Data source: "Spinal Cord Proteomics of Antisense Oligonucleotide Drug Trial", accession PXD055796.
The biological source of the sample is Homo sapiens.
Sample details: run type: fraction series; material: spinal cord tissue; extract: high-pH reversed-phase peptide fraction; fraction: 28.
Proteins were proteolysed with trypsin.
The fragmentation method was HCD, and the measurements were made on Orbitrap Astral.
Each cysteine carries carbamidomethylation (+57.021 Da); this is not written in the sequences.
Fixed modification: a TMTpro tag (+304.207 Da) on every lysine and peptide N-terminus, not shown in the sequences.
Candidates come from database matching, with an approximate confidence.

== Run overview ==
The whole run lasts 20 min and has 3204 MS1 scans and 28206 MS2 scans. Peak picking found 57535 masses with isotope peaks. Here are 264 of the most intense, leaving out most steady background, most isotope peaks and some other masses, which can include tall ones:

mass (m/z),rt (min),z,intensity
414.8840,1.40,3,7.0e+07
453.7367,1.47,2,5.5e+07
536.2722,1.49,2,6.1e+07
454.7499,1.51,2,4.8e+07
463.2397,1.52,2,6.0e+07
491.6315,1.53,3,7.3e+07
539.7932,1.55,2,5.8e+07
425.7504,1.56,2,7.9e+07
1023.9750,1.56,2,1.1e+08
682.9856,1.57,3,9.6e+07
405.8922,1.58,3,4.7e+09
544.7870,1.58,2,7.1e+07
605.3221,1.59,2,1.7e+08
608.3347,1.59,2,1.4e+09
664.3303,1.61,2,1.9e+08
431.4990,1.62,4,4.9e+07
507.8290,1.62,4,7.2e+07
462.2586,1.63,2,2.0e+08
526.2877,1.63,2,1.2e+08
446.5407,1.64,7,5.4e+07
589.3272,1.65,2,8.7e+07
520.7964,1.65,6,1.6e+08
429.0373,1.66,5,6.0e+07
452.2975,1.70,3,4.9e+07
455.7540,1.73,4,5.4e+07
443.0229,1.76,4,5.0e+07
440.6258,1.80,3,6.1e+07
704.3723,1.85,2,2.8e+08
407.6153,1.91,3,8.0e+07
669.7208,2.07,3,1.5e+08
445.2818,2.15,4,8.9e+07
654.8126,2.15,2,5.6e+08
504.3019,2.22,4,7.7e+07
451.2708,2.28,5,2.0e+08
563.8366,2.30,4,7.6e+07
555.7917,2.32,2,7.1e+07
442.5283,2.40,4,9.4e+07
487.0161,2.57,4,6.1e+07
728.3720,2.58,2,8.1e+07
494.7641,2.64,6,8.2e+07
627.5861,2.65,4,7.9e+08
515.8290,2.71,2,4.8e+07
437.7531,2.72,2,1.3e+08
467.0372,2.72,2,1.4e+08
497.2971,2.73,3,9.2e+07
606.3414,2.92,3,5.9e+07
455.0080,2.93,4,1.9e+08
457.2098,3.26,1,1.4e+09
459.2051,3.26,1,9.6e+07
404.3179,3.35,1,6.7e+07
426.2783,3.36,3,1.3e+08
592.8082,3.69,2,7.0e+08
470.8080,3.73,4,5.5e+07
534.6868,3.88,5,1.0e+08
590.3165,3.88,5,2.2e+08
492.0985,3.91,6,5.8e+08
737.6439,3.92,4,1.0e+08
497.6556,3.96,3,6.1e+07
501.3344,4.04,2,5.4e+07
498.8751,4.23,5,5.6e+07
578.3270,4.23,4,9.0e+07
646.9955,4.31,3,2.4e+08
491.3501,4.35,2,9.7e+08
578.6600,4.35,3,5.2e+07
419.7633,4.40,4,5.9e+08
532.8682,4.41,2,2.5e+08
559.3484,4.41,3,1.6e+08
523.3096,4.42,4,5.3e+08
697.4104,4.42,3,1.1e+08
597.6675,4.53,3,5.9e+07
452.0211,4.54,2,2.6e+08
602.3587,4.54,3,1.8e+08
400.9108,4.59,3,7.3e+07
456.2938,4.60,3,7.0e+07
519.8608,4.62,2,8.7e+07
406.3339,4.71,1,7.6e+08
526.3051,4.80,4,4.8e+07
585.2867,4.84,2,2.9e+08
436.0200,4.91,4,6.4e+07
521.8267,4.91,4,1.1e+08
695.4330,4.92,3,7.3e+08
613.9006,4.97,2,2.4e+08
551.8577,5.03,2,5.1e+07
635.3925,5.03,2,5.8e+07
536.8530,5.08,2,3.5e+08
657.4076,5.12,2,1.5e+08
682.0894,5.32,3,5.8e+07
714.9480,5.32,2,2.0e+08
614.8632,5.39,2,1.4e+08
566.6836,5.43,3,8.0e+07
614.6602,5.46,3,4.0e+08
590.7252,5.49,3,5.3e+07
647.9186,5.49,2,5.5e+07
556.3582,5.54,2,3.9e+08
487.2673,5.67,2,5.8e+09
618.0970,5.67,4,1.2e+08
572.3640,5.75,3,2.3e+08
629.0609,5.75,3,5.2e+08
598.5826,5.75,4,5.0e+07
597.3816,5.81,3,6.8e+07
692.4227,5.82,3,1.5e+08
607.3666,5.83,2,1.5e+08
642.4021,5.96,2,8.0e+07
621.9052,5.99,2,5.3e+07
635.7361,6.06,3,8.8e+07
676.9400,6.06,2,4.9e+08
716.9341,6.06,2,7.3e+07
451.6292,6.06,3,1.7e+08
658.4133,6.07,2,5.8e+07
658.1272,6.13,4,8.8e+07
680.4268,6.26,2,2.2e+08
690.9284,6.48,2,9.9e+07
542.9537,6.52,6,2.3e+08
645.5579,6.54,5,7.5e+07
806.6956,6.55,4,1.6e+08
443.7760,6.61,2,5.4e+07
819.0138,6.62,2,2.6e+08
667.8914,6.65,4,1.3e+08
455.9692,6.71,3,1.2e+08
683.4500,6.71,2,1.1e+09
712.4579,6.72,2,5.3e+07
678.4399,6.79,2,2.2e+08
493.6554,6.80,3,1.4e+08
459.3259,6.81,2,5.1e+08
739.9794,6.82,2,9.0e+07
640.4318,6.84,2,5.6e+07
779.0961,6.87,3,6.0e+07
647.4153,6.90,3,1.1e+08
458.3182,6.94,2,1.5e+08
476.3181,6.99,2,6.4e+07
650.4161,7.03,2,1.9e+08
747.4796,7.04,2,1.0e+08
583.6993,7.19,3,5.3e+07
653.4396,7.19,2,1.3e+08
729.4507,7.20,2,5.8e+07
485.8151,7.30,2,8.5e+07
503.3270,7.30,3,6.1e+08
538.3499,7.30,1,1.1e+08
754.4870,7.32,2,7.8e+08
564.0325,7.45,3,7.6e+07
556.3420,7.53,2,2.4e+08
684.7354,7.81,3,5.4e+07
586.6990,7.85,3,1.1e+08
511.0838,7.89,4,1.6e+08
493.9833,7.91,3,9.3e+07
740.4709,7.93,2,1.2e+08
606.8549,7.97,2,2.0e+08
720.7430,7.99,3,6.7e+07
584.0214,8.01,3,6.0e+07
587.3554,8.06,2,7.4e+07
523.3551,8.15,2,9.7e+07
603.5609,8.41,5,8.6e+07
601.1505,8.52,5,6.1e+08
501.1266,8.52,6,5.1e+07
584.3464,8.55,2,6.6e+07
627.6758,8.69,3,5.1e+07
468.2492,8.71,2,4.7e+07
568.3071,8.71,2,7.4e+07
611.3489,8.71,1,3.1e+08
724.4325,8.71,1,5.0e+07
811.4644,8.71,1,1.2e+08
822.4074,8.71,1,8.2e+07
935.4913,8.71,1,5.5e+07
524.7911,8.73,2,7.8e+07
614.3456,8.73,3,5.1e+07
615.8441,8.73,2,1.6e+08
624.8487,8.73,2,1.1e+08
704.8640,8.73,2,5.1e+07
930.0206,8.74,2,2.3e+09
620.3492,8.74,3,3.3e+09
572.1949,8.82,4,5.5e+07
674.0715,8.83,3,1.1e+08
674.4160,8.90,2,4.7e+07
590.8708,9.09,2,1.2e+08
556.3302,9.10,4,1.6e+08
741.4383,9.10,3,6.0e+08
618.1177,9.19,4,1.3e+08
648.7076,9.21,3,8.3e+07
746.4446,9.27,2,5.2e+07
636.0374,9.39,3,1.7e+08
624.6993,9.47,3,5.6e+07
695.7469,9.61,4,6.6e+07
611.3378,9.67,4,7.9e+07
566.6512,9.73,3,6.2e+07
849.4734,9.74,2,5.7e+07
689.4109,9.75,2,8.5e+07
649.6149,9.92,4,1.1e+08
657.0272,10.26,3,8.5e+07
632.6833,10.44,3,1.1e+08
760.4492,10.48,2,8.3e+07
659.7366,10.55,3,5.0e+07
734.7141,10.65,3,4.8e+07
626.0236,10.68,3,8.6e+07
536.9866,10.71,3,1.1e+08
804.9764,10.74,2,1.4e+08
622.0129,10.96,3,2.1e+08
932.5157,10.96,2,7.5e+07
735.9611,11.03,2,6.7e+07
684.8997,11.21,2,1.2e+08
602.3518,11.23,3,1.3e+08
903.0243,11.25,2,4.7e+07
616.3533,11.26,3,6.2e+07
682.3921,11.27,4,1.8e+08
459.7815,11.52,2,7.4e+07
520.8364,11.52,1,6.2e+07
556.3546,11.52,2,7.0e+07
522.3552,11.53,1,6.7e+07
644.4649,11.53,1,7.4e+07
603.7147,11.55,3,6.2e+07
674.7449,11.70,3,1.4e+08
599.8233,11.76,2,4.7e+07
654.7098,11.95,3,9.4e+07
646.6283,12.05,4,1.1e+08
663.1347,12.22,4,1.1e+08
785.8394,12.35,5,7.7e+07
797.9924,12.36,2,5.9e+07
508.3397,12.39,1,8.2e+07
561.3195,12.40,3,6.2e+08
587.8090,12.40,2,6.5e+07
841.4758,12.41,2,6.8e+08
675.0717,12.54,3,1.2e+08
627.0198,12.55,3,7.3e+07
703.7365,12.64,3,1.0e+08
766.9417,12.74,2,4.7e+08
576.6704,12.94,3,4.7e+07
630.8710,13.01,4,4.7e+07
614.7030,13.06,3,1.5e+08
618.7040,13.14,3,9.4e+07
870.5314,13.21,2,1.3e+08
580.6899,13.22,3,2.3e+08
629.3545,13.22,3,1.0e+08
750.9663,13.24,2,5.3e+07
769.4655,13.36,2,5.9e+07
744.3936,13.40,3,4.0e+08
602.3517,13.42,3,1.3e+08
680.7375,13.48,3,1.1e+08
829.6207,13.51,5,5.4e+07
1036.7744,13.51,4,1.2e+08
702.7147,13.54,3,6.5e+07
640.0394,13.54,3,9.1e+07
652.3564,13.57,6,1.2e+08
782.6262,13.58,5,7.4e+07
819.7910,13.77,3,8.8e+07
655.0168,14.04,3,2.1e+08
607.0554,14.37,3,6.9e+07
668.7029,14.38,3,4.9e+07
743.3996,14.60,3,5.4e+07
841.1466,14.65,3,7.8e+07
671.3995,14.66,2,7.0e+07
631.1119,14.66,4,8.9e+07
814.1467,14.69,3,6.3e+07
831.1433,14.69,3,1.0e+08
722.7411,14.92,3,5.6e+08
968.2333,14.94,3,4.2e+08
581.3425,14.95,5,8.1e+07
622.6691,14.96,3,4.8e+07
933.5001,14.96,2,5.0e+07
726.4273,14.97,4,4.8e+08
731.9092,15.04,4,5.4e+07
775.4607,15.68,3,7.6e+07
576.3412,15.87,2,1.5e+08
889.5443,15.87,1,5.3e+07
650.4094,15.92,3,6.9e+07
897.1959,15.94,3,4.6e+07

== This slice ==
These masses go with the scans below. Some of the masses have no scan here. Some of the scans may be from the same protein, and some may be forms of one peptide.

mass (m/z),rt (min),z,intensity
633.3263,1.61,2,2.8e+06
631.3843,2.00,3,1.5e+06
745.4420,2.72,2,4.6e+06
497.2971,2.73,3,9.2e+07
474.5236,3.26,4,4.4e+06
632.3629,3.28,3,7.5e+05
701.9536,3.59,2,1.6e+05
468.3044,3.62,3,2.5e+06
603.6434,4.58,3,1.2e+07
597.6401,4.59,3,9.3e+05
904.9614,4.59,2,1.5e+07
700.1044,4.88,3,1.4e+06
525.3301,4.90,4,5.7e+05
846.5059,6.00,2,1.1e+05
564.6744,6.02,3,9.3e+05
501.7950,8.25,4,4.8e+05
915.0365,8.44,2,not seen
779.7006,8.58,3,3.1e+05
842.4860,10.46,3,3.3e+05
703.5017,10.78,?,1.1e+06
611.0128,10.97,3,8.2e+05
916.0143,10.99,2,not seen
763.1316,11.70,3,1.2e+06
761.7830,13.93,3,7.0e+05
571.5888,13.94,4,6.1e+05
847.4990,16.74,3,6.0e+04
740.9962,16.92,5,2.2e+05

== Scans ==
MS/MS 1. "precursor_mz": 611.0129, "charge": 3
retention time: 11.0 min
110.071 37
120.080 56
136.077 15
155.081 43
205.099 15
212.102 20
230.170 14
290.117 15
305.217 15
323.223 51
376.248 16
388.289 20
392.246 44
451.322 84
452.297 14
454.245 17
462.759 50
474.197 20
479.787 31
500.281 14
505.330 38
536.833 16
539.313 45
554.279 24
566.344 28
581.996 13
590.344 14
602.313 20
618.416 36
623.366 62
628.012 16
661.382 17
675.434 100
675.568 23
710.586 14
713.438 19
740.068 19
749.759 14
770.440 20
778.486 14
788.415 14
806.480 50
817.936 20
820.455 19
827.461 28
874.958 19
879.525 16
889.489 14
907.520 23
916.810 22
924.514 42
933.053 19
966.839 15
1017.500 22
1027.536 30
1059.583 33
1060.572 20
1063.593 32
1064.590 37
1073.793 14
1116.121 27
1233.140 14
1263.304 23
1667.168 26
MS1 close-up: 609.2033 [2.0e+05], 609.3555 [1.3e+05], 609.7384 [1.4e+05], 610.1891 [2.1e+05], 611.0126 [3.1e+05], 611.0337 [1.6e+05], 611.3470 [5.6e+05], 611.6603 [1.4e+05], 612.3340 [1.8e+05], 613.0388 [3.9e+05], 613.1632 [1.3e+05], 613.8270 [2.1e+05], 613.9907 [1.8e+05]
Putative peptide: SILGMTPGFGDK
Conf.: 99%
Not ruled out: none in contention
From: Glutamate dehydrogenase 1, mitochondrial (GLUD1, P00367)
Annotation:
mz,ion
120.080,immonium F
290.117,GMT internal
305.217,cleaved tag
392.246,b1
451.322,y1
454.245,y6-17^2+
462.759,y6^2+
474.197,PGFGD internal
505.330,b2
566.344,y2
618.416,b3
623.366,y3
675.434,b4
770.440,y4
778.486,a5
806.480,b5
827.461,y5
879.525,a6
907.520,b6
924.514,y6

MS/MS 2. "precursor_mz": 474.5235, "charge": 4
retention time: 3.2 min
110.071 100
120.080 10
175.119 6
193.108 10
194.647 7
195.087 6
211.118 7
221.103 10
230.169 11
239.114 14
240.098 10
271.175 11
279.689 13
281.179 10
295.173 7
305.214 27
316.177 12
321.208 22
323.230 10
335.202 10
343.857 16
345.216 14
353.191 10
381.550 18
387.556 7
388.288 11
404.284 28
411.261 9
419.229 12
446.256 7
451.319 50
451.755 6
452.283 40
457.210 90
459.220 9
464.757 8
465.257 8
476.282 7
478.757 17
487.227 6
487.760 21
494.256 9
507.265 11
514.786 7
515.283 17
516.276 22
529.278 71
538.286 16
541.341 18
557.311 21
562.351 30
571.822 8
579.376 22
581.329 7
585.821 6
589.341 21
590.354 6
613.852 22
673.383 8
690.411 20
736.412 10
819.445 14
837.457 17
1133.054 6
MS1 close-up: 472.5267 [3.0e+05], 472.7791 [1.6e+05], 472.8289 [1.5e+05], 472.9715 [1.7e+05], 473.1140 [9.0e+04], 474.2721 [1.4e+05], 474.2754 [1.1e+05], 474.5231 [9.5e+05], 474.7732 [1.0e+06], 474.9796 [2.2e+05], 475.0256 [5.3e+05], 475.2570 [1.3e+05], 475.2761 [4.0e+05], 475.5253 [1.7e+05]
Putative peptide: FHFTHTIQQK
Conf.: 99%
Not ruled out: none in contention
From: Neurofascin (NFASC, O94856)
Annotation:
mz,ion
110.071,immonium H
120.080,immonium F
211.118,TH-28 internal
221.103,TH-18 internal
239.114,TH internal
295.173,b2^2+
305.214,cleaved tag
419.229,b4^2+
451.319,y1
452.283,b1
478.757,b5-18^2+
487.227,FTHT internal
487.760,b5^2+
529.278,b6-18^2+
538.286,b6^2+
562.351,y2-17
571.822,y7-17^2+
579.376,y2
585.821,b7-18^2+
589.341,b2
690.411,y3-17
736.412,b3
819.445,b4-18
837.457,b4

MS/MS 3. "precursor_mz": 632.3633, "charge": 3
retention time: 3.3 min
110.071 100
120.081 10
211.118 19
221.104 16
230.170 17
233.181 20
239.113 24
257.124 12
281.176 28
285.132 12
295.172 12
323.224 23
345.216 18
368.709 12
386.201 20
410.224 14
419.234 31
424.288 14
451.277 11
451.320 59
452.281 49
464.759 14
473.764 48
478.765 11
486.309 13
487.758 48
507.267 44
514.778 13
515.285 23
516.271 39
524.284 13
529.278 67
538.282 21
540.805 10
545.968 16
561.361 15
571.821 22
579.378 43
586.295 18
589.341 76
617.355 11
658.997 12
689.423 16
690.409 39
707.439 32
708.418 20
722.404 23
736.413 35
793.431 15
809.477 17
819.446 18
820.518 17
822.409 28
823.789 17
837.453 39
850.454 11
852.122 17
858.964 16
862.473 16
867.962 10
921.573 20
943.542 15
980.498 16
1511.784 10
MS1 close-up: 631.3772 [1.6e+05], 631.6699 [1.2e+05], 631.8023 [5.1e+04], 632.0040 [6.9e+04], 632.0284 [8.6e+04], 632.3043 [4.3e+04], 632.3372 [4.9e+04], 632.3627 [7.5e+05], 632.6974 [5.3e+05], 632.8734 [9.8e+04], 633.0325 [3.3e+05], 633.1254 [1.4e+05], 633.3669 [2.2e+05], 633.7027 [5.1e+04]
The same neutral mass as scan 2, at another charge and at about the same time. The peaks in common include that scan's b2^2+, b3, b4, b4^2+, b5^2+, b6^2+, y1 and y2.
Putative peptide: FHFTHTIQQK
Conf.: 99%
Not ruled out: none in contention
From: Neurofascin (NFASC, O94856)
Annotation:
mz,ion
110.071,immonium H
120.081,immonium F
211.118,TH-28 internal
221.104,TH-18 internal
239.113,TH internal
257.124,QQ internal
285.132,HF internal
295.172,b2^2+
368.709,b3^2+
410.224,b4-18^2+
419.234,b4^2+
424.288,a1
451.320,y1
452.281,b1
478.765,b5-18^2+
487.758,b5^2+
529.278,b6-18^2+
538.282,b6^2+
571.821,y7-17^2+
579.378,y2
589.341,b2
689.423,y3-18
690.409,y3-17
707.439,y3
708.418,a3
722.404,y9^2+
736.413,b3
819.446,b4-18
820.518,y4
837.453,b4
921.573,y5

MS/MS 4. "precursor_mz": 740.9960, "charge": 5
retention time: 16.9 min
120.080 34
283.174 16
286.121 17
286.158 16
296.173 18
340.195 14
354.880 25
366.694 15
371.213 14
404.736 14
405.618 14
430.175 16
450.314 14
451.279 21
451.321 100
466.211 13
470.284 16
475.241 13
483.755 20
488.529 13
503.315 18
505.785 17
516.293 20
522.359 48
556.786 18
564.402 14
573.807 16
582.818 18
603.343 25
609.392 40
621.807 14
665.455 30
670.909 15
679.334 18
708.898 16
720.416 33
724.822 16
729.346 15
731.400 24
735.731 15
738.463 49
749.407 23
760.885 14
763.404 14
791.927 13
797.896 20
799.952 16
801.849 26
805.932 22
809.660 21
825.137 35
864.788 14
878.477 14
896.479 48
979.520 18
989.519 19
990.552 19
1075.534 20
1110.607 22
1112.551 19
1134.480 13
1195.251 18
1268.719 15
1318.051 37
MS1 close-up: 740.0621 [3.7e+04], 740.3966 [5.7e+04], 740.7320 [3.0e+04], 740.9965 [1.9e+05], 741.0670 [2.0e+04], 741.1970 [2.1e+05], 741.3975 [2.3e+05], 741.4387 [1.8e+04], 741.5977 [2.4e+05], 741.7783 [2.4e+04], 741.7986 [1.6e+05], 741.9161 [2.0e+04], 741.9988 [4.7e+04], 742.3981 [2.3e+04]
Putative peptide: ER(cit)ASFITPVPGGVGPMTVAMLMQSTVESAK
Conf.: 40%
Not ruled out: none of these (60%)
From: C-1-tetrahydrofolate synthase, cytoplasmic (MTHFD1, P11586), if the peptide is right
Annotation:
mz,ion
120.080,immonium F
286.121,GPM internal
296.173,b2^2+
366.694,b4-17^2+
451.321,y1
522.359,y2
609.392,y3
720.416,y4-18
731.400,b4-18
749.407,b4
799.952,b13-18^2+
878.477,b5-18
896.479,b5
1110.607,b7
1112.551,y19-17^2+

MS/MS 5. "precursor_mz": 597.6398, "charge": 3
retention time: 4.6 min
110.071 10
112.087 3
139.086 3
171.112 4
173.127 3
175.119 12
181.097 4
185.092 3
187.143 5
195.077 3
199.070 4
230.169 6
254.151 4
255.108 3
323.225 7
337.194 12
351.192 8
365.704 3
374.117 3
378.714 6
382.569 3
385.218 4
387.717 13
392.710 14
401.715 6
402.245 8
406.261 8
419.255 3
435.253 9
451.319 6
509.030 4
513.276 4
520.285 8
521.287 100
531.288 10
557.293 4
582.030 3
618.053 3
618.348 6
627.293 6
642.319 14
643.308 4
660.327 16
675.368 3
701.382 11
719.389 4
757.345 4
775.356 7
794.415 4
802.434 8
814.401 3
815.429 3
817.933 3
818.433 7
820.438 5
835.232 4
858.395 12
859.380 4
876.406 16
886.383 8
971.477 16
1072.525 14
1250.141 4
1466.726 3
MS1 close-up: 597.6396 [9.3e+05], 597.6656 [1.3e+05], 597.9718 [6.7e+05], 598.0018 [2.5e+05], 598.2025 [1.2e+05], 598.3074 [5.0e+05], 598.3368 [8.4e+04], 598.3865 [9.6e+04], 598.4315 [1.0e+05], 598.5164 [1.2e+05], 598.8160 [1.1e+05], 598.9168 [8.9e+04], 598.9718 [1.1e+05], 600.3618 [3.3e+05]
Putative peptide: TDPTTLT(-h2o)DEEINR
Conf.: 45%
Not ruled out: TDPTT(-h2o)LTDEEINR (25%); none of these (30%)
Positional isomers that this scan does not fully resolve.
From: C-1-tetrahydrofolate synthase, cytoplasmic (MTHFD1, P11586), if the peptide is right
Annotation for the first candidate:
mz,ion
112.087,immonium R-17
175.119,y1
199.070,T(-h2o)D internal
374.117,DEE internal
385.218,y3-17
402.245,y3
406.261,b1
513.276,y4-18
521.287,b2
531.288,y4
642.319,y5-18
643.308,y5-17
660.327,y5
701.382,b4-18
719.389,b4
757.345,y6-18
775.356,y6
820.438,b5
858.395,y7
971.477,y8
1072.525,y9

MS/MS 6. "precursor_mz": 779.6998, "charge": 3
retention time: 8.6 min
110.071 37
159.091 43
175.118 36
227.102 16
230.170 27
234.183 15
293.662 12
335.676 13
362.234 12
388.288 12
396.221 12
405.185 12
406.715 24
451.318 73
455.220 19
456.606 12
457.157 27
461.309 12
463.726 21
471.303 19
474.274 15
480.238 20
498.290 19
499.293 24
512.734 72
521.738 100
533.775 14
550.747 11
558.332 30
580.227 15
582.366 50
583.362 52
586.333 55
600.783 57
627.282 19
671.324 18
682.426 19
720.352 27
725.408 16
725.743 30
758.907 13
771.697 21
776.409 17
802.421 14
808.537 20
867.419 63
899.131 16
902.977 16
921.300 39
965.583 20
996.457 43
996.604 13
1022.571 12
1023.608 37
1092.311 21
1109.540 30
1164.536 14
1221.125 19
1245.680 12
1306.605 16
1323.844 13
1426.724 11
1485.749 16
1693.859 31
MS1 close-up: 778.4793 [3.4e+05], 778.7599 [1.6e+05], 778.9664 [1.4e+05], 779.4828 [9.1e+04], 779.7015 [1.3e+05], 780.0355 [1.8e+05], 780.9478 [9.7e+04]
Putative peptide: GHSPEDDWIEFSSEEIR
Conf.: 99%
Not ruled out: none in contention
From: Ankyrin-3 (ANK3, Q12955)
Annotation:
mz,ion
110.071,immonium H
159.091,immonium W
175.118,y1
227.102,PE internal
293.662,b3^2+
362.234,b1
406.715,b5^2+
455.220,b6-18^2+
457.157,PEDD internal
471.303,a2
499.293,b2
512.734,b7-18^2+
521.738,b7^2+
558.332,a3
586.333,b3
671.324,b9^2+
720.352,y6
867.419,y7
996.457,y8
1109.540,y9

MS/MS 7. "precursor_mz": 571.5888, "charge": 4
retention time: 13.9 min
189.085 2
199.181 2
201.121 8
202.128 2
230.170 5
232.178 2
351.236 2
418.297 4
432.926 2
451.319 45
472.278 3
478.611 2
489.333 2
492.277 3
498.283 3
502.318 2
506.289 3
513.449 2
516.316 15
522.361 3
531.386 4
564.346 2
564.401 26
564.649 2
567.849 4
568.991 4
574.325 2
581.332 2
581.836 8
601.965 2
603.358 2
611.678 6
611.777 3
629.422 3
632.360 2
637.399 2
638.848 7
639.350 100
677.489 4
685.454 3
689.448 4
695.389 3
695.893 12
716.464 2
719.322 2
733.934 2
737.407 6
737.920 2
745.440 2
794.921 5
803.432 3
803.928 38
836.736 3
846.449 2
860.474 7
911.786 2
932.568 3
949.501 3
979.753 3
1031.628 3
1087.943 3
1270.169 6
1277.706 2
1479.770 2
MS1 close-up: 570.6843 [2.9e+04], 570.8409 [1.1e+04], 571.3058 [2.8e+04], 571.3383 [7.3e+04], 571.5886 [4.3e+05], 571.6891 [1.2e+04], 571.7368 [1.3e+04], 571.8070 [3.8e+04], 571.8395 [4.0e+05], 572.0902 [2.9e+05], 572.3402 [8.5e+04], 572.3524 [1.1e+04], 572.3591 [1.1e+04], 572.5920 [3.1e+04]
Putative peptide: RPFGVAVMDITDIIK
Conf.: 99%
Not ruled out: none in contention
From: Dedicator of cytokinesis protein 2 (DOCK2, Q92608)
Annotation:
mz,ion
451.319,y1
516.316,b7^2+
564.401,y2
581.836,b8^2+
639.350,b9^2+
677.489,y3
695.893,b10^2+
737.407,b11-18^2+
794.921,b12-18^2+
803.928,b12^2+
860.474,b13^2+
932.568,b6
1031.628,b7
1277.706,b9

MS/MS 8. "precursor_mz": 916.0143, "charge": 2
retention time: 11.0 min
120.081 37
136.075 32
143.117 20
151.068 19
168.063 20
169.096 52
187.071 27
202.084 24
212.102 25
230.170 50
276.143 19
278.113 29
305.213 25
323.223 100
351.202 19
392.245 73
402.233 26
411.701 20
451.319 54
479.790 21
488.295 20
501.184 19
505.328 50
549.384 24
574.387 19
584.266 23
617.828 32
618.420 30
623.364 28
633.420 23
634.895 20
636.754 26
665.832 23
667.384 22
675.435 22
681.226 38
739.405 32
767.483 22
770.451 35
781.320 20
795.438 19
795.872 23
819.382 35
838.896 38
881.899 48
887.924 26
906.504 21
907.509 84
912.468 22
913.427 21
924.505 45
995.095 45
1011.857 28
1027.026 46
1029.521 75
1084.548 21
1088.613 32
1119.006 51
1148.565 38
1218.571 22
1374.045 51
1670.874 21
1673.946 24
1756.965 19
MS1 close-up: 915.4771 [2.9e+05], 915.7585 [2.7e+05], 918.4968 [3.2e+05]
Same neutral mass as scan 1, in a different charge state and at about the same time. The peaks in common include scan 1's b1, b2, b3, b4, b6, y1, y3 and y6.
Putative peptide: SILGMTPGFGDK
Conf.: 99%
Not ruled out: none in contention
From: Glutamate dehydrogenase 1, mitochondrial (GLUD1, P00367)
Annotation:
mz,ion
120.081,immonium F
305.213,cleaved tag
392.245,b1
451.319,y1
505.328,b2
618.420,b3
623.364,y3
675.435,b4
906.504,y6-18
907.509,b6
924.505,y6

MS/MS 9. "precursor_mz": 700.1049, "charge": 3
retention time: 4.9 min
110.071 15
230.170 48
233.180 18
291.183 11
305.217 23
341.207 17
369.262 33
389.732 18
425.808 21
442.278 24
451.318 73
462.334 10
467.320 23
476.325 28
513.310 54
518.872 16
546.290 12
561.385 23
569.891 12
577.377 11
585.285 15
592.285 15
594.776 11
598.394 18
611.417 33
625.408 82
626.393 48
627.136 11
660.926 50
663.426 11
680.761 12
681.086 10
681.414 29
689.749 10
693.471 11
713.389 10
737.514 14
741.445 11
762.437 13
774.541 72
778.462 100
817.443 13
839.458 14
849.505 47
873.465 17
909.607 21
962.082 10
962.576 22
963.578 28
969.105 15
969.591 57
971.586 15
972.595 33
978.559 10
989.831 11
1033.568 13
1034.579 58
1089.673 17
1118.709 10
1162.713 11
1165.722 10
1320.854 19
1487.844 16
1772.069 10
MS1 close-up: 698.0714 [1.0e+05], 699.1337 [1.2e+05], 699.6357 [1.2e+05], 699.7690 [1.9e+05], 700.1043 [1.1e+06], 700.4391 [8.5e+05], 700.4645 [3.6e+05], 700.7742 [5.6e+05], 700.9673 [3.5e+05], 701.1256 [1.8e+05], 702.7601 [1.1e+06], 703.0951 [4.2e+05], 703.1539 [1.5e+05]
Putative peptide: KITIGQAPTEK
Conf.: 99%
Not ruled out: none in contention
From: C-1-tetrahydrofolate synthase, cytoplasmic (MTHFD1, P11586)
Annotation:
mz,ion
341.207,y3^2+
369.262,b1^2+
389.732,y4^2+
425.808,b2^2+
451.318,y1
467.320,b3-18^2+
476.325,b3^2+
561.385,b5^2+
625.408,b6^2+
660.926,b7^2+
681.414,y3
737.514,b1
778.462,y4
849.505,y5
1034.579,y7
1320.854,b7

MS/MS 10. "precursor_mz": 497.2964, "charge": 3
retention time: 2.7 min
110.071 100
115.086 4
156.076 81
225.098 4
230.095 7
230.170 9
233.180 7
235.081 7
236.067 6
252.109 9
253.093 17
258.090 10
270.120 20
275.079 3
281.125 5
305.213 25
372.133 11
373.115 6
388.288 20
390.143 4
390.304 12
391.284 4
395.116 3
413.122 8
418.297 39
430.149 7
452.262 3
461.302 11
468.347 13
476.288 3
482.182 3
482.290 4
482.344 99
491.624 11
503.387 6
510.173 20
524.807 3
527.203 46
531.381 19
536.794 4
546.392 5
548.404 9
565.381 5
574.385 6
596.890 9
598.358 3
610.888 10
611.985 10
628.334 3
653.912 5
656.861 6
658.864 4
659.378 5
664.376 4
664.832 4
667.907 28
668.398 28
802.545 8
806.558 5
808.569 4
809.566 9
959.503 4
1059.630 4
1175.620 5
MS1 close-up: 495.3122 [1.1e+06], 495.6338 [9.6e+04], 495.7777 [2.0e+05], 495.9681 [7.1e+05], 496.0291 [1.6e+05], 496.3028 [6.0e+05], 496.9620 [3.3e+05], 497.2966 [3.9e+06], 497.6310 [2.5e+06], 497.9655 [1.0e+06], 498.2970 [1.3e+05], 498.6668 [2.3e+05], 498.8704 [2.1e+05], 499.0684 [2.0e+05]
Putative peptide: IIKPCNH
Conf.: 99%
Not ruled out: none in contention
From: Glutamate dehydrogenase 1, mitochondrial (GLUD1, P00367) (or a close relative)
Annotation:
mz,ion
110.071,immonium H
156.076,y1
230.095,PC-28 internal
252.109,y2-18
253.093,y2-17
258.090,PC internal
270.120,y2
275.079,CN internal
305.213,cleaved tag
372.133,PCN internal
390.304,a1
413.122,y3-17
418.297,b1
430.149,y3
482.344,b3^2+
491.624,precursor-17^3+
503.387,a2
510.173,y4-17
527.203,y4
531.381,b2
536.794,y6^2+
546.392,IK internal
610.888,b5^2+
667.907,b6^2+
959.503,y5

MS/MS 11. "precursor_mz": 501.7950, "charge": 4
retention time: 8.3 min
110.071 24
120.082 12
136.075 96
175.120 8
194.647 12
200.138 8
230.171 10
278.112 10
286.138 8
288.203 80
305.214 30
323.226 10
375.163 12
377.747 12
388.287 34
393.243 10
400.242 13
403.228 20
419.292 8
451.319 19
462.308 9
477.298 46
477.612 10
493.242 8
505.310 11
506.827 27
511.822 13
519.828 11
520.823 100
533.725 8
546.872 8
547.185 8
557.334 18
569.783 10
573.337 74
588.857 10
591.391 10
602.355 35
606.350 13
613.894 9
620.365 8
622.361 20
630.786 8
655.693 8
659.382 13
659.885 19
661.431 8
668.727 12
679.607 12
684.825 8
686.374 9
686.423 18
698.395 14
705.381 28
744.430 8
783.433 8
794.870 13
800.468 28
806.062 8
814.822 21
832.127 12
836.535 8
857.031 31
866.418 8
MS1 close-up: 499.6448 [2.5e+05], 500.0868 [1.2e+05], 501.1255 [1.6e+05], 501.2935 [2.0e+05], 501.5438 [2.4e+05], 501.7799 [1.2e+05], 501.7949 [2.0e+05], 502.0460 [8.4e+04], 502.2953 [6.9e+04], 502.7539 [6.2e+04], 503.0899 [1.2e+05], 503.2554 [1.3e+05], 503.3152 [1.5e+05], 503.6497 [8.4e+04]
Putative peptide: TAMKYNLGLDLR picked at isotope +1
Conf.: 99%
Not ruled out: none in contention
From: Glutamate dehydrogenase 1, mitochondrial (GLUD1, P00367) (or a close relative)
Annotation:
mz,ion
136.075,immonium Y
175.120,y1
278.112,YN internal
286.138,GLD internal
288.203,y2
305.214,cleaved tag
403.228,y3
477.298,b2
511.822,b4-18^2+
520.823,b4^2+
573.337,y5
602.355,b5^2+
659.382,b6^2+
659.885,b6^2+ M+1
686.423,y6
744.430,b8^2+
783.433,y7-17
800.468,y7

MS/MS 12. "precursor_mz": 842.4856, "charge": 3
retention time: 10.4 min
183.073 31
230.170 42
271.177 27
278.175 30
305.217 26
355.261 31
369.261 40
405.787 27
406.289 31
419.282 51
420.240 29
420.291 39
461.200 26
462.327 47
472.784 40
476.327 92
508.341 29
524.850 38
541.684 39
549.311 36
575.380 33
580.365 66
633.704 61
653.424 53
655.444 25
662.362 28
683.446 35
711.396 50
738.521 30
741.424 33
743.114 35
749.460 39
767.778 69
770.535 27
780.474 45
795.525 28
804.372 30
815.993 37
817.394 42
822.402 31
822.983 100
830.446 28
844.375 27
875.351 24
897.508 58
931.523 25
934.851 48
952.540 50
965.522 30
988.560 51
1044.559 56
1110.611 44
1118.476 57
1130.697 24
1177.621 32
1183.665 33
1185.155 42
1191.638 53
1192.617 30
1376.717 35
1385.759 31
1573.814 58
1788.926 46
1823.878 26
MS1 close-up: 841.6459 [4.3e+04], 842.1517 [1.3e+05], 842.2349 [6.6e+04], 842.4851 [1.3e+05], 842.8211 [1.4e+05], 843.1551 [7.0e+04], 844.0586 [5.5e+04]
Putative peptide: KTLPTPSPEAYQAMLLR picked at isotope +1
Conf.: 99%
Not ruled out: none in contention
From: Glutathione S-transferase theta-2B (GSTT2B, P0CG30) (or a close relative)
Annotation:
mz,ion
271.177,y2-17
305.217,cleaved tag
369.261,b1^2+
461.200,PEAY internal
476.327,b3^2+
524.850,b4^2+
575.380,b5^2+
780.474,b9^2+
815.993,b10^2+
897.508,b11^2+
952.540,b12-18^2+
965.522,y8
988.560,b13-17^2+
1110.611,b15-17^2+
1191.638,y10
1573.814,y14

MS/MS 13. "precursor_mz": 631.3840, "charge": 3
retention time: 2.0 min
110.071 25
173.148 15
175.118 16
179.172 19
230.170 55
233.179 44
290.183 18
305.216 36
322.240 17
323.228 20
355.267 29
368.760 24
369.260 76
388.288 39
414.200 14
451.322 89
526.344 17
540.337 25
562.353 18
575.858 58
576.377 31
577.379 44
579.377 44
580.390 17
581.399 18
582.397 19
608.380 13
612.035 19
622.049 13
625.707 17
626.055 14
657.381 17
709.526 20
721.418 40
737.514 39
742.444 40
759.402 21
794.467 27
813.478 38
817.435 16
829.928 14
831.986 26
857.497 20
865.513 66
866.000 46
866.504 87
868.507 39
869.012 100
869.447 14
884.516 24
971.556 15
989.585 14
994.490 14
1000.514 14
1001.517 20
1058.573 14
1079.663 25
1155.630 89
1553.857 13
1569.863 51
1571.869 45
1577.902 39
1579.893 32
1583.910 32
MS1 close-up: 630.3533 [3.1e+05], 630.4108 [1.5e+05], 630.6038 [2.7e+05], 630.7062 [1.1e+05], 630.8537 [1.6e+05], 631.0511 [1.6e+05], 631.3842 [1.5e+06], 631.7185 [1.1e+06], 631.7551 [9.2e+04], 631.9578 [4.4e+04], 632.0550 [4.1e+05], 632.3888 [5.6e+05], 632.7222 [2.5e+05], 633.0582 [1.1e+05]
Putative peptide: KPSSAAYQK
Conf.: 99%
Not ruled out: none in contention
From: Syndecan-2 (SDC2, P34741)
Annotation:
mz,ion
305.216,cleaved tag
369.260,b1^2+
414.200,PSSAA internal
451.322,y1
540.337,b5^2+
562.353,y2-17
575.858,b6^2+
579.377,y2
625.707,precursor-17^3+
657.381,b7^2+
709.526,a1
721.418,b8^2+
737.514,b1
742.444,y3
813.478,y4
884.516,y5
971.556,y6
1058.573,y7
1079.663,b5
1155.630,y8

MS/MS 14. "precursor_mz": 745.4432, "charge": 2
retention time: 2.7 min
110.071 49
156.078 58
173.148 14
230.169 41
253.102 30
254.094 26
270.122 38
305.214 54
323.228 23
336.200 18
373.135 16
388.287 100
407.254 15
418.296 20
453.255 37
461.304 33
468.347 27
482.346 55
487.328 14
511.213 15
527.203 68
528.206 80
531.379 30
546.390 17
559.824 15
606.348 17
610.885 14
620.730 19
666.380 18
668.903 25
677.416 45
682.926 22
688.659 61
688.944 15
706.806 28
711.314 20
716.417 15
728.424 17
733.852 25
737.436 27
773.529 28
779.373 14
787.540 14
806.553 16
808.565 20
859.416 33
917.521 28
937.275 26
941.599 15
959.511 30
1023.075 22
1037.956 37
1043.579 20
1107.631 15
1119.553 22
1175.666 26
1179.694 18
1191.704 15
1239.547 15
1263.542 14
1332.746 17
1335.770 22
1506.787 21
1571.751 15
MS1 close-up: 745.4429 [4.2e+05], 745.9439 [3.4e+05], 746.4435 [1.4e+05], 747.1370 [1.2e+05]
The same neutral mass as scan 10, in a different charge state and at about the same time. The peaks in common include scan 10's b1, b2, b5^2+, y1, y2, y4 and y5.
Putative peptide: IIKPCNH
Conf.: 98%
Not ruled out: none in contention
From: Glutamate dehydrogenase 1, mitochondrial (GLUD1, P00367) (or a close relative)
Annotation:
mz,ion
110.071,immonium H
156.078,y1
270.122,y2
305.214,cleaved tag
418.296,b1
527.203,y4
531.379,b2
610.885,b5^2+
959.511,y5

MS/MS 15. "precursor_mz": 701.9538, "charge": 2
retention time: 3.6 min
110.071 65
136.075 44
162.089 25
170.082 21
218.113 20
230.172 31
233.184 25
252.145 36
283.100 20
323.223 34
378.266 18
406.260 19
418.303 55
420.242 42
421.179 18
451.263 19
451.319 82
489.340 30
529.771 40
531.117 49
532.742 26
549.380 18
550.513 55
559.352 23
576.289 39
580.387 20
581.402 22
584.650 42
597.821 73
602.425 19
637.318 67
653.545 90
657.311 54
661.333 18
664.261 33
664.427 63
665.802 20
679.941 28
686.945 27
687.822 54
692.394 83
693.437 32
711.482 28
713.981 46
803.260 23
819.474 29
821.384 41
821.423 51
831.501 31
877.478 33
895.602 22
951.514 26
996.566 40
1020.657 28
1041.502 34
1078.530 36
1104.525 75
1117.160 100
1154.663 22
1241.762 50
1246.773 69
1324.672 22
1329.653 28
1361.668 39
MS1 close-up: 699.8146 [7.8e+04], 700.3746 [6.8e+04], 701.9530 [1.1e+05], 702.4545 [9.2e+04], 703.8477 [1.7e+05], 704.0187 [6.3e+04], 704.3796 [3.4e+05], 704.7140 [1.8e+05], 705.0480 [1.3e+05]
Putative peptide: LALHNVK
Conf.: 85%
Not ruled out: none of these (15%)
From: DmX-like protein 2 (DMXL2, Q8TDJ6)
Annotation:
mz,ion
110.071,immonium H
418.303,b1
451.319,y1
489.340,b2
602.425,b3
664.427,y3
693.437,precursor-17^2+

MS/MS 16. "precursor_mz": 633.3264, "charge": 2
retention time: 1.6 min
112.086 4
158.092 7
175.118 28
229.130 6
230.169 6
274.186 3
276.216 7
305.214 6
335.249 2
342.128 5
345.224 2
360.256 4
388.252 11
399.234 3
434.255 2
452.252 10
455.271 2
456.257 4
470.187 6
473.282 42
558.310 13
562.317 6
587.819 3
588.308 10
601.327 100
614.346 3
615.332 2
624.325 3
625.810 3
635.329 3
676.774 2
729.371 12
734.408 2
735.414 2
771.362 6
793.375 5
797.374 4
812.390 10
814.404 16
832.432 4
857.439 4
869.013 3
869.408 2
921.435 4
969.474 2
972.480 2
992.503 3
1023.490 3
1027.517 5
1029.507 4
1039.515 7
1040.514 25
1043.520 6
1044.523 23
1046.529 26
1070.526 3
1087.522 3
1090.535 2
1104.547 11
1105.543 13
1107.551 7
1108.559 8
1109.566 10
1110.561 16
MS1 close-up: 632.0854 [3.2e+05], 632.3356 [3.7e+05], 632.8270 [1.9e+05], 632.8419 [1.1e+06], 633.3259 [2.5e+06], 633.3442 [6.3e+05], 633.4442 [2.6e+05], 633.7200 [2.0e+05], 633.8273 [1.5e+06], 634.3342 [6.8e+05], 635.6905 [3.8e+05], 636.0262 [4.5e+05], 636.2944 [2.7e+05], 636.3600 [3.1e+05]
Putative peptide: M(ox)PEDQVAR
Conf.: 99%
Not ruled out: none in contention
From: Neurofascin (NFASC, O94856)
Annotation:
mz,ion
112.086,immonium R-17
158.092,y1-17
175.118,y1
229.130,y2-17
305.214,cleaved tag
342.128,PED internal
345.224,y3
452.252,b1
455.271,y4-18
456.257,y4-17
470.187,PEDQ internal
473.282,y4
588.308,y5
601.327,precursor-64^2+
614.346,b3-64
624.325,precursor-18^2+
729.371,b4-64
793.375,b4
797.374,y7-17
814.404,y7
921.435,b5

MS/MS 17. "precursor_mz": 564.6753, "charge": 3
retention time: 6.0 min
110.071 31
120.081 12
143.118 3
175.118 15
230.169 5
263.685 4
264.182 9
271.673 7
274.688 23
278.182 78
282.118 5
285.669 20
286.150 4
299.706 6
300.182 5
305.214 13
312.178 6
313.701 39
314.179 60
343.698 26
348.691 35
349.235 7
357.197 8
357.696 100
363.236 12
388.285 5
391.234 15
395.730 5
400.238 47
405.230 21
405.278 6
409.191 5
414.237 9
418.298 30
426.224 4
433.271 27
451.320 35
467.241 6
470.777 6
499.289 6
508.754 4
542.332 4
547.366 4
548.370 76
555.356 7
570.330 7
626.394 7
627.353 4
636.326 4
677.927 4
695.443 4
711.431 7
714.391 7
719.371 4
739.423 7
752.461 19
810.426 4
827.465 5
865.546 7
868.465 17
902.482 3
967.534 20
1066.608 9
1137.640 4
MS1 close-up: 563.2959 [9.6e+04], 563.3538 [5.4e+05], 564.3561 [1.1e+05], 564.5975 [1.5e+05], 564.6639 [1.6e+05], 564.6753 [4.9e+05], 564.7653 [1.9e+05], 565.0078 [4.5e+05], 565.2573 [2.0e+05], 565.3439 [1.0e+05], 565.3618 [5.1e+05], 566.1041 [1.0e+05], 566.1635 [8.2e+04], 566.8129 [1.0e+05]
Putative peptide: QHGSILGFPK
Conf.: 99%
Not ruled out: none in contention
From: Glutamate dehydrogenase 1, mitochondrial (GLUD1, P00367) (or a close relative)
Annotation:
mz,ion
110.071,immonium H
120.081,immonium F
274.688,y2^2+
282.118,HGS internal
285.669,b2^2+
305.214,cleaved tag
314.179,b3^2+
348.691,b4-18^2+
357.696,b4^2+
405.230,b5-18^2+
405.278,a1
414.237,b5^2+
433.271,b1
451.320,y1
470.777,b6^2+
499.289,b7^2+
542.332,a2
548.370,y2
570.330,b2
627.353,b3
695.443,y3
714.391,b4
752.461,y4
827.465,b5
865.546,y5

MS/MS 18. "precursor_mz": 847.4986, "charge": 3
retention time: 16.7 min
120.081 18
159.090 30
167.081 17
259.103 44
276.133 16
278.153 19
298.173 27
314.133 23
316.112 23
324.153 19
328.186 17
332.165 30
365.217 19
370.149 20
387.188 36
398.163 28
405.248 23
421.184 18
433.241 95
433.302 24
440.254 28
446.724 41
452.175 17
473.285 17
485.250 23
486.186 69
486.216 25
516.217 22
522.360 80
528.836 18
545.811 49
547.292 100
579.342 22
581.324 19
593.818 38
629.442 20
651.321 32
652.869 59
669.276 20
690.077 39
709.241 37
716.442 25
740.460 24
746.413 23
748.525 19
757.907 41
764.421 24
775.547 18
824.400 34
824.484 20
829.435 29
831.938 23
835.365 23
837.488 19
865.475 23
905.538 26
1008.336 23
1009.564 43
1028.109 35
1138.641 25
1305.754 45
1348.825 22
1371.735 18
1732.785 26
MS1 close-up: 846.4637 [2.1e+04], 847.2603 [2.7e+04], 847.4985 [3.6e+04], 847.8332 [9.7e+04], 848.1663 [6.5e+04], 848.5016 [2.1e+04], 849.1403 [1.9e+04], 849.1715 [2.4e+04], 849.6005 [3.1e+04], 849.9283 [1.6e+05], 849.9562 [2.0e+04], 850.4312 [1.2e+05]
Putative peptide: MQSLTLDVLGTSELLLAK
Conf.: 90%
Not ruled out: none in contention
From: Arf-GAP with SH3 domain, ANK repeat and PH domain-containing protein 2 (ASAP2, O43150)
Annotation:
mz,ion
522.360,y2
547.292,b2-17
746.413,b4-18
748.525,y4
764.421,b4
865.475,b5
1305.754,b9
1348.825,y10

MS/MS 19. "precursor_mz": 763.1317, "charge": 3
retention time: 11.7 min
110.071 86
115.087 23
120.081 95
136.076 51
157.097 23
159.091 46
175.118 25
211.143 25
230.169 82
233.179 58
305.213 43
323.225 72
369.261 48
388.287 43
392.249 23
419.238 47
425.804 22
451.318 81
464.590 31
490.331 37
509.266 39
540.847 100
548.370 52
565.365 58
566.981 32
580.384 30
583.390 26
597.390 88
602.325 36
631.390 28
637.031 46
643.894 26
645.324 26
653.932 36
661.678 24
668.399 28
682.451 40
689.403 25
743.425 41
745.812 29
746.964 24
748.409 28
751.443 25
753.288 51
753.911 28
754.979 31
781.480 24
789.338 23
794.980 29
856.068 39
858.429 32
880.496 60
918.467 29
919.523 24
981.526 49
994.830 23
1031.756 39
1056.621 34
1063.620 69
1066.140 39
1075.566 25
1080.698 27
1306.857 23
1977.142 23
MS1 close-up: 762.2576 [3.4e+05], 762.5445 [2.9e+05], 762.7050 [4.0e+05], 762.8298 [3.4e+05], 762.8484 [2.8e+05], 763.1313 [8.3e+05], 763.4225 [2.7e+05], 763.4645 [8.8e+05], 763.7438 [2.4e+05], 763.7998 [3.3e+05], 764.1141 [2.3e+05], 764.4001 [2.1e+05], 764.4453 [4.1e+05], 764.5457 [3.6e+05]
Putative peptide: KIETLLTEWNK
Conf.: 99%
Not ruled out: none in contention
From: DmX-like protein 2 (DMXL2, Q8TDJ6)
Annotation:
mz,ion
159.091,immonium W
305.213,cleaved tag
369.261,b1^2+
425.804,b2^2+
451.318,y1
490.331,b3^2+
540.847,b4^2+
565.365,y2
597.390,b5^2+
653.932,b6^2+
751.443,y3
880.496,y4
981.526,y5
1080.698,b4
1306.857,b6

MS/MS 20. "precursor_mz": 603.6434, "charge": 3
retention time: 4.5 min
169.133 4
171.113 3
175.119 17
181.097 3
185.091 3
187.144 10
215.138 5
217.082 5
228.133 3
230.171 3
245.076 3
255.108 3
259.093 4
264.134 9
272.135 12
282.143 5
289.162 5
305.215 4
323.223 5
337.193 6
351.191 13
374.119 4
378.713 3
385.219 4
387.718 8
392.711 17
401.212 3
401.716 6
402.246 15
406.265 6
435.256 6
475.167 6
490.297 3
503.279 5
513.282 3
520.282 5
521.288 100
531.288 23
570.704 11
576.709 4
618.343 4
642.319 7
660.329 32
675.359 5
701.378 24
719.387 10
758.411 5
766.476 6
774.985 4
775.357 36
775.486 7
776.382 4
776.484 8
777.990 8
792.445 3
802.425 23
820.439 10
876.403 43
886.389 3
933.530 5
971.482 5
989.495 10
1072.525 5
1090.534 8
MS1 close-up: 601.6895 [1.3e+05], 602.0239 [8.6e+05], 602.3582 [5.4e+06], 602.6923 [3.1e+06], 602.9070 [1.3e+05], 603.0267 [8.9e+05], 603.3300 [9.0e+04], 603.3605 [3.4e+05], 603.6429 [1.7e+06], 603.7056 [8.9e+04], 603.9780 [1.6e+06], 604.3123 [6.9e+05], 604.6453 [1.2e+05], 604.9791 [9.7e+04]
Putative peptide: TDPTTLTDEEINR
Conf.: 99%
Not ruled out: none in contention
From: C-1-tetrahydrofolate synthase, cytoplasmic (MTHFD1, P11586)
Annotation:
mz,ion
175.119,y1
187.144,TL-28 internal
215.138,TL internal
217.082,TD internal
228.133,IN internal
245.076,DE internal
259.093,EE internal
272.135,y2-17
289.162,y2
305.215,cleaved tag
374.119,DEE internal
385.219,y3-17
402.246,y3
406.265,b1
475.167,TDEE internal
503.279,b2-18
513.282,y4-18
521.288,b2
531.288,y4
618.343,b3
642.319,y5-18
660.329,y5
701.378,b4-18
719.387,b4
775.357,y6
792.445,a5
802.425,b5-18
820.439,b5
876.403,y7
933.530,b6
971.482,y8-18
989.495,y8
1072.525,y9-18
1090.534,y9

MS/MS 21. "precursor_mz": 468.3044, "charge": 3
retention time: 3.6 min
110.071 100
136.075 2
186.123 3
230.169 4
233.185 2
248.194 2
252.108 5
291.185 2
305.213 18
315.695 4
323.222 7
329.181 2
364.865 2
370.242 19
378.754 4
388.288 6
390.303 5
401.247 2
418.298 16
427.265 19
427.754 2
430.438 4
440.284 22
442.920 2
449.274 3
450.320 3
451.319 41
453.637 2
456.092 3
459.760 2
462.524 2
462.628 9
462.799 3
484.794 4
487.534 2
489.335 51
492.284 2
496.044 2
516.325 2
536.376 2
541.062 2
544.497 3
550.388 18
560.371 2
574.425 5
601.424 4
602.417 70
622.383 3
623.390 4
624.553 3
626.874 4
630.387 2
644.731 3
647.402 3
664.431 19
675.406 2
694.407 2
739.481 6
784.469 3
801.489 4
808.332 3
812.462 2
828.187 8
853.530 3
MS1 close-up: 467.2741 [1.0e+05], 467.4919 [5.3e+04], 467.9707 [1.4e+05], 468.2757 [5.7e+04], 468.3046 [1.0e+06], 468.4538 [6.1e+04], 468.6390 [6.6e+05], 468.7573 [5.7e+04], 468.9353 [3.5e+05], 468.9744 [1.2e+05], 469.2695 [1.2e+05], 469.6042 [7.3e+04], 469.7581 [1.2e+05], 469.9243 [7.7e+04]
Same neutral mass as scan 15, in a different charge state and at about the same time. Shared peaks include scan 15's b1, b2, b3, y1 and y3.
Putative peptide: LALHNVK
Conf.: 99%
Not ruled out: none in contention
From: DmX-like protein 2 (DMXL2, Q8TDJ6)
Annotation:
mz,ion
110.071,immonium H
252.108,HN internal
305.213,cleaved tag
370.242,b4^2+
390.303,a1
401.247,y4^2+
418.298,b1
427.265,b5^2+
449.274,y5-17^2+
451.319,y1
462.628,precursor-17^3+
484.794,y6-17^2+
489.335,b2
550.388,y2
574.425,a3
602.417,b3
647.402,y3-17
664.431,y3
739.481,b4
784.469,y4-17
801.489,y4

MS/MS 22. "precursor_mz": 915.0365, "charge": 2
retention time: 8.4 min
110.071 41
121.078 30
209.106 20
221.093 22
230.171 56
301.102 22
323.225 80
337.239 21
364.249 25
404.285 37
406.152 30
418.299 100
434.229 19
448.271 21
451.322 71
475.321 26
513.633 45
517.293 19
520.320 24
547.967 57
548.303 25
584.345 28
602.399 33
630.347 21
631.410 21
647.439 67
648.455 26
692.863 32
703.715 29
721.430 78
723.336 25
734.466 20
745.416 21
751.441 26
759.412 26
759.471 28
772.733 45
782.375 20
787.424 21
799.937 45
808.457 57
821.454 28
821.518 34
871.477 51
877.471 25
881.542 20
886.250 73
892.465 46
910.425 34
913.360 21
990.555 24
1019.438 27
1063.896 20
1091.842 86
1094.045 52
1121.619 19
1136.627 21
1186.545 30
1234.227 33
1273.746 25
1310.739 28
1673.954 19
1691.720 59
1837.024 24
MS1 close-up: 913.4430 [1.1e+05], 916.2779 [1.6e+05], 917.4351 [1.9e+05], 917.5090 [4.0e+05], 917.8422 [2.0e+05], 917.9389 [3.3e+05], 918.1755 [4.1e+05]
Putative peptide: ITMASSLSSPVK
Conf.: 99%
Not ruled out: none in contention
From: Ankyrin-3 (ANK3, Q12955)
Annotation:
mz,ion
418.299,b1
451.322,y1
647.439,y3
721.430,b4
734.466,y4
808.457,b5
821.518,y5
877.471,b6-18
990.555,b7-18
1310.739,y10

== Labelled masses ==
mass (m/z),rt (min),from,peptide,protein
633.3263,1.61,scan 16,M(ox)PEDQVAR,NFASC
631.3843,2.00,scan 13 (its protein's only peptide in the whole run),KPSSAAYQK,SDC2 (rests on one peptide)
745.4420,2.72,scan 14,IIKPCNH,GLUD1 (or a close relative)
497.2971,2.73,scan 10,IIKPCNH,GLUD1 (or a close relative)
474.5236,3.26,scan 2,FHFTHTIQQK,NFASC
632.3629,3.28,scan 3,FHFTHTIQQK,NFASC
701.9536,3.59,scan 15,LALHNVK,DMXL2
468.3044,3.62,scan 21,LALHNVK,DMXL2
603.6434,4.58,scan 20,TDPTTLTDEEINR,MTHFD1
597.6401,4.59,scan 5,TDPTTLT(-h2o)DEEINR (only a guess),"MTHFD1, if the peptide is right"
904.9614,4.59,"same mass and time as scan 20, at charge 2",TDPTTLTDEEINR,MTHFD1
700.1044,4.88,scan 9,KITIGQAPTEK,MTHFD1
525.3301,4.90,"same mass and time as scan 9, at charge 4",KITIGQAPTEK,MTHFD1
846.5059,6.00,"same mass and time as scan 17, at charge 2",QHGSILGFPK,GLUD1 (or a close relative)
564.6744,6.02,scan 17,QHGSILGFPK,GLUD1 (or a close relative)
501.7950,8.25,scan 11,TAMKYNLGLDLR picked at isotope +1,GLUD1 (or a close relative)
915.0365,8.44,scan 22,ITMASSLSSPVK,ANK3
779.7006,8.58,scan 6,GHSPEDDWIEFSSEEIR,ANK3
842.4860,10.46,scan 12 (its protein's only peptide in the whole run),KTLPTPSPEAYQAMLLR picked at isotope +1,GSTT2B (or a close relative) (rests on one peptide)
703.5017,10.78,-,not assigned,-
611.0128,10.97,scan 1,SILGMTPGFGDK,GLUD1
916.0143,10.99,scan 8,SILGMTPGFGDK,GLUD1
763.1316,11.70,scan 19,KIETLLTEWNK,DMXL2
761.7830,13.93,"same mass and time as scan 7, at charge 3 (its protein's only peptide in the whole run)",RPFGVAVMDITDIIK,DOCK2 (rests on one peptide)
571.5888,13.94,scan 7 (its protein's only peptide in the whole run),RPFGVAVMDITDIIK,DOCK2 (rests on one peptide)
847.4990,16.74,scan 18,MQSLTLDVLGTSELLLAK,ASAP2
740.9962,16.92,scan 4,ER(cit)ASFITPVPGGVGPMTVAMLMQSTVESAK (only a guess),"MTHFD1, if the peptide is right"

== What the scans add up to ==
- Scans 1, 8, 10, 11, 14 and 17: 4 peptides of Glutamate dehydrogenase 1, mitochondrial (GLUD1, P00367). These scans cover residues 108-114, 291-302, 354-363 and 524-535 of its 558 residues. 3 of the peptides could also come from a close relative.
- Scans 2, 3 and 16: 2 peptides of Neurofascin (NFASC, O94856). These scans cover residues 217-226 and 527-534 of its 1347 residues.
- Scans 6 and 22: 2 peptides of Ankyrin-3 (ANK3, Q12955). These scans cover residues 1694-1705 and 1982-1998 of its 4377 residues.
- Scans 9 and 20: 2 peptides of C-1-tetrahydrofolate synthase, cytoplasmic (MTHFD1, P11586). These scans cover residues 505-517 and 543-553 of its 935 residues. Scans 4 and 5 may belong here too.
- Scans 15, 19 and 21: 2 peptides of DmX-like protein 2 (DMXL2, Q8TDJ6). These scans cover residues 494-504 and 2517-2523 of its 3036 residues.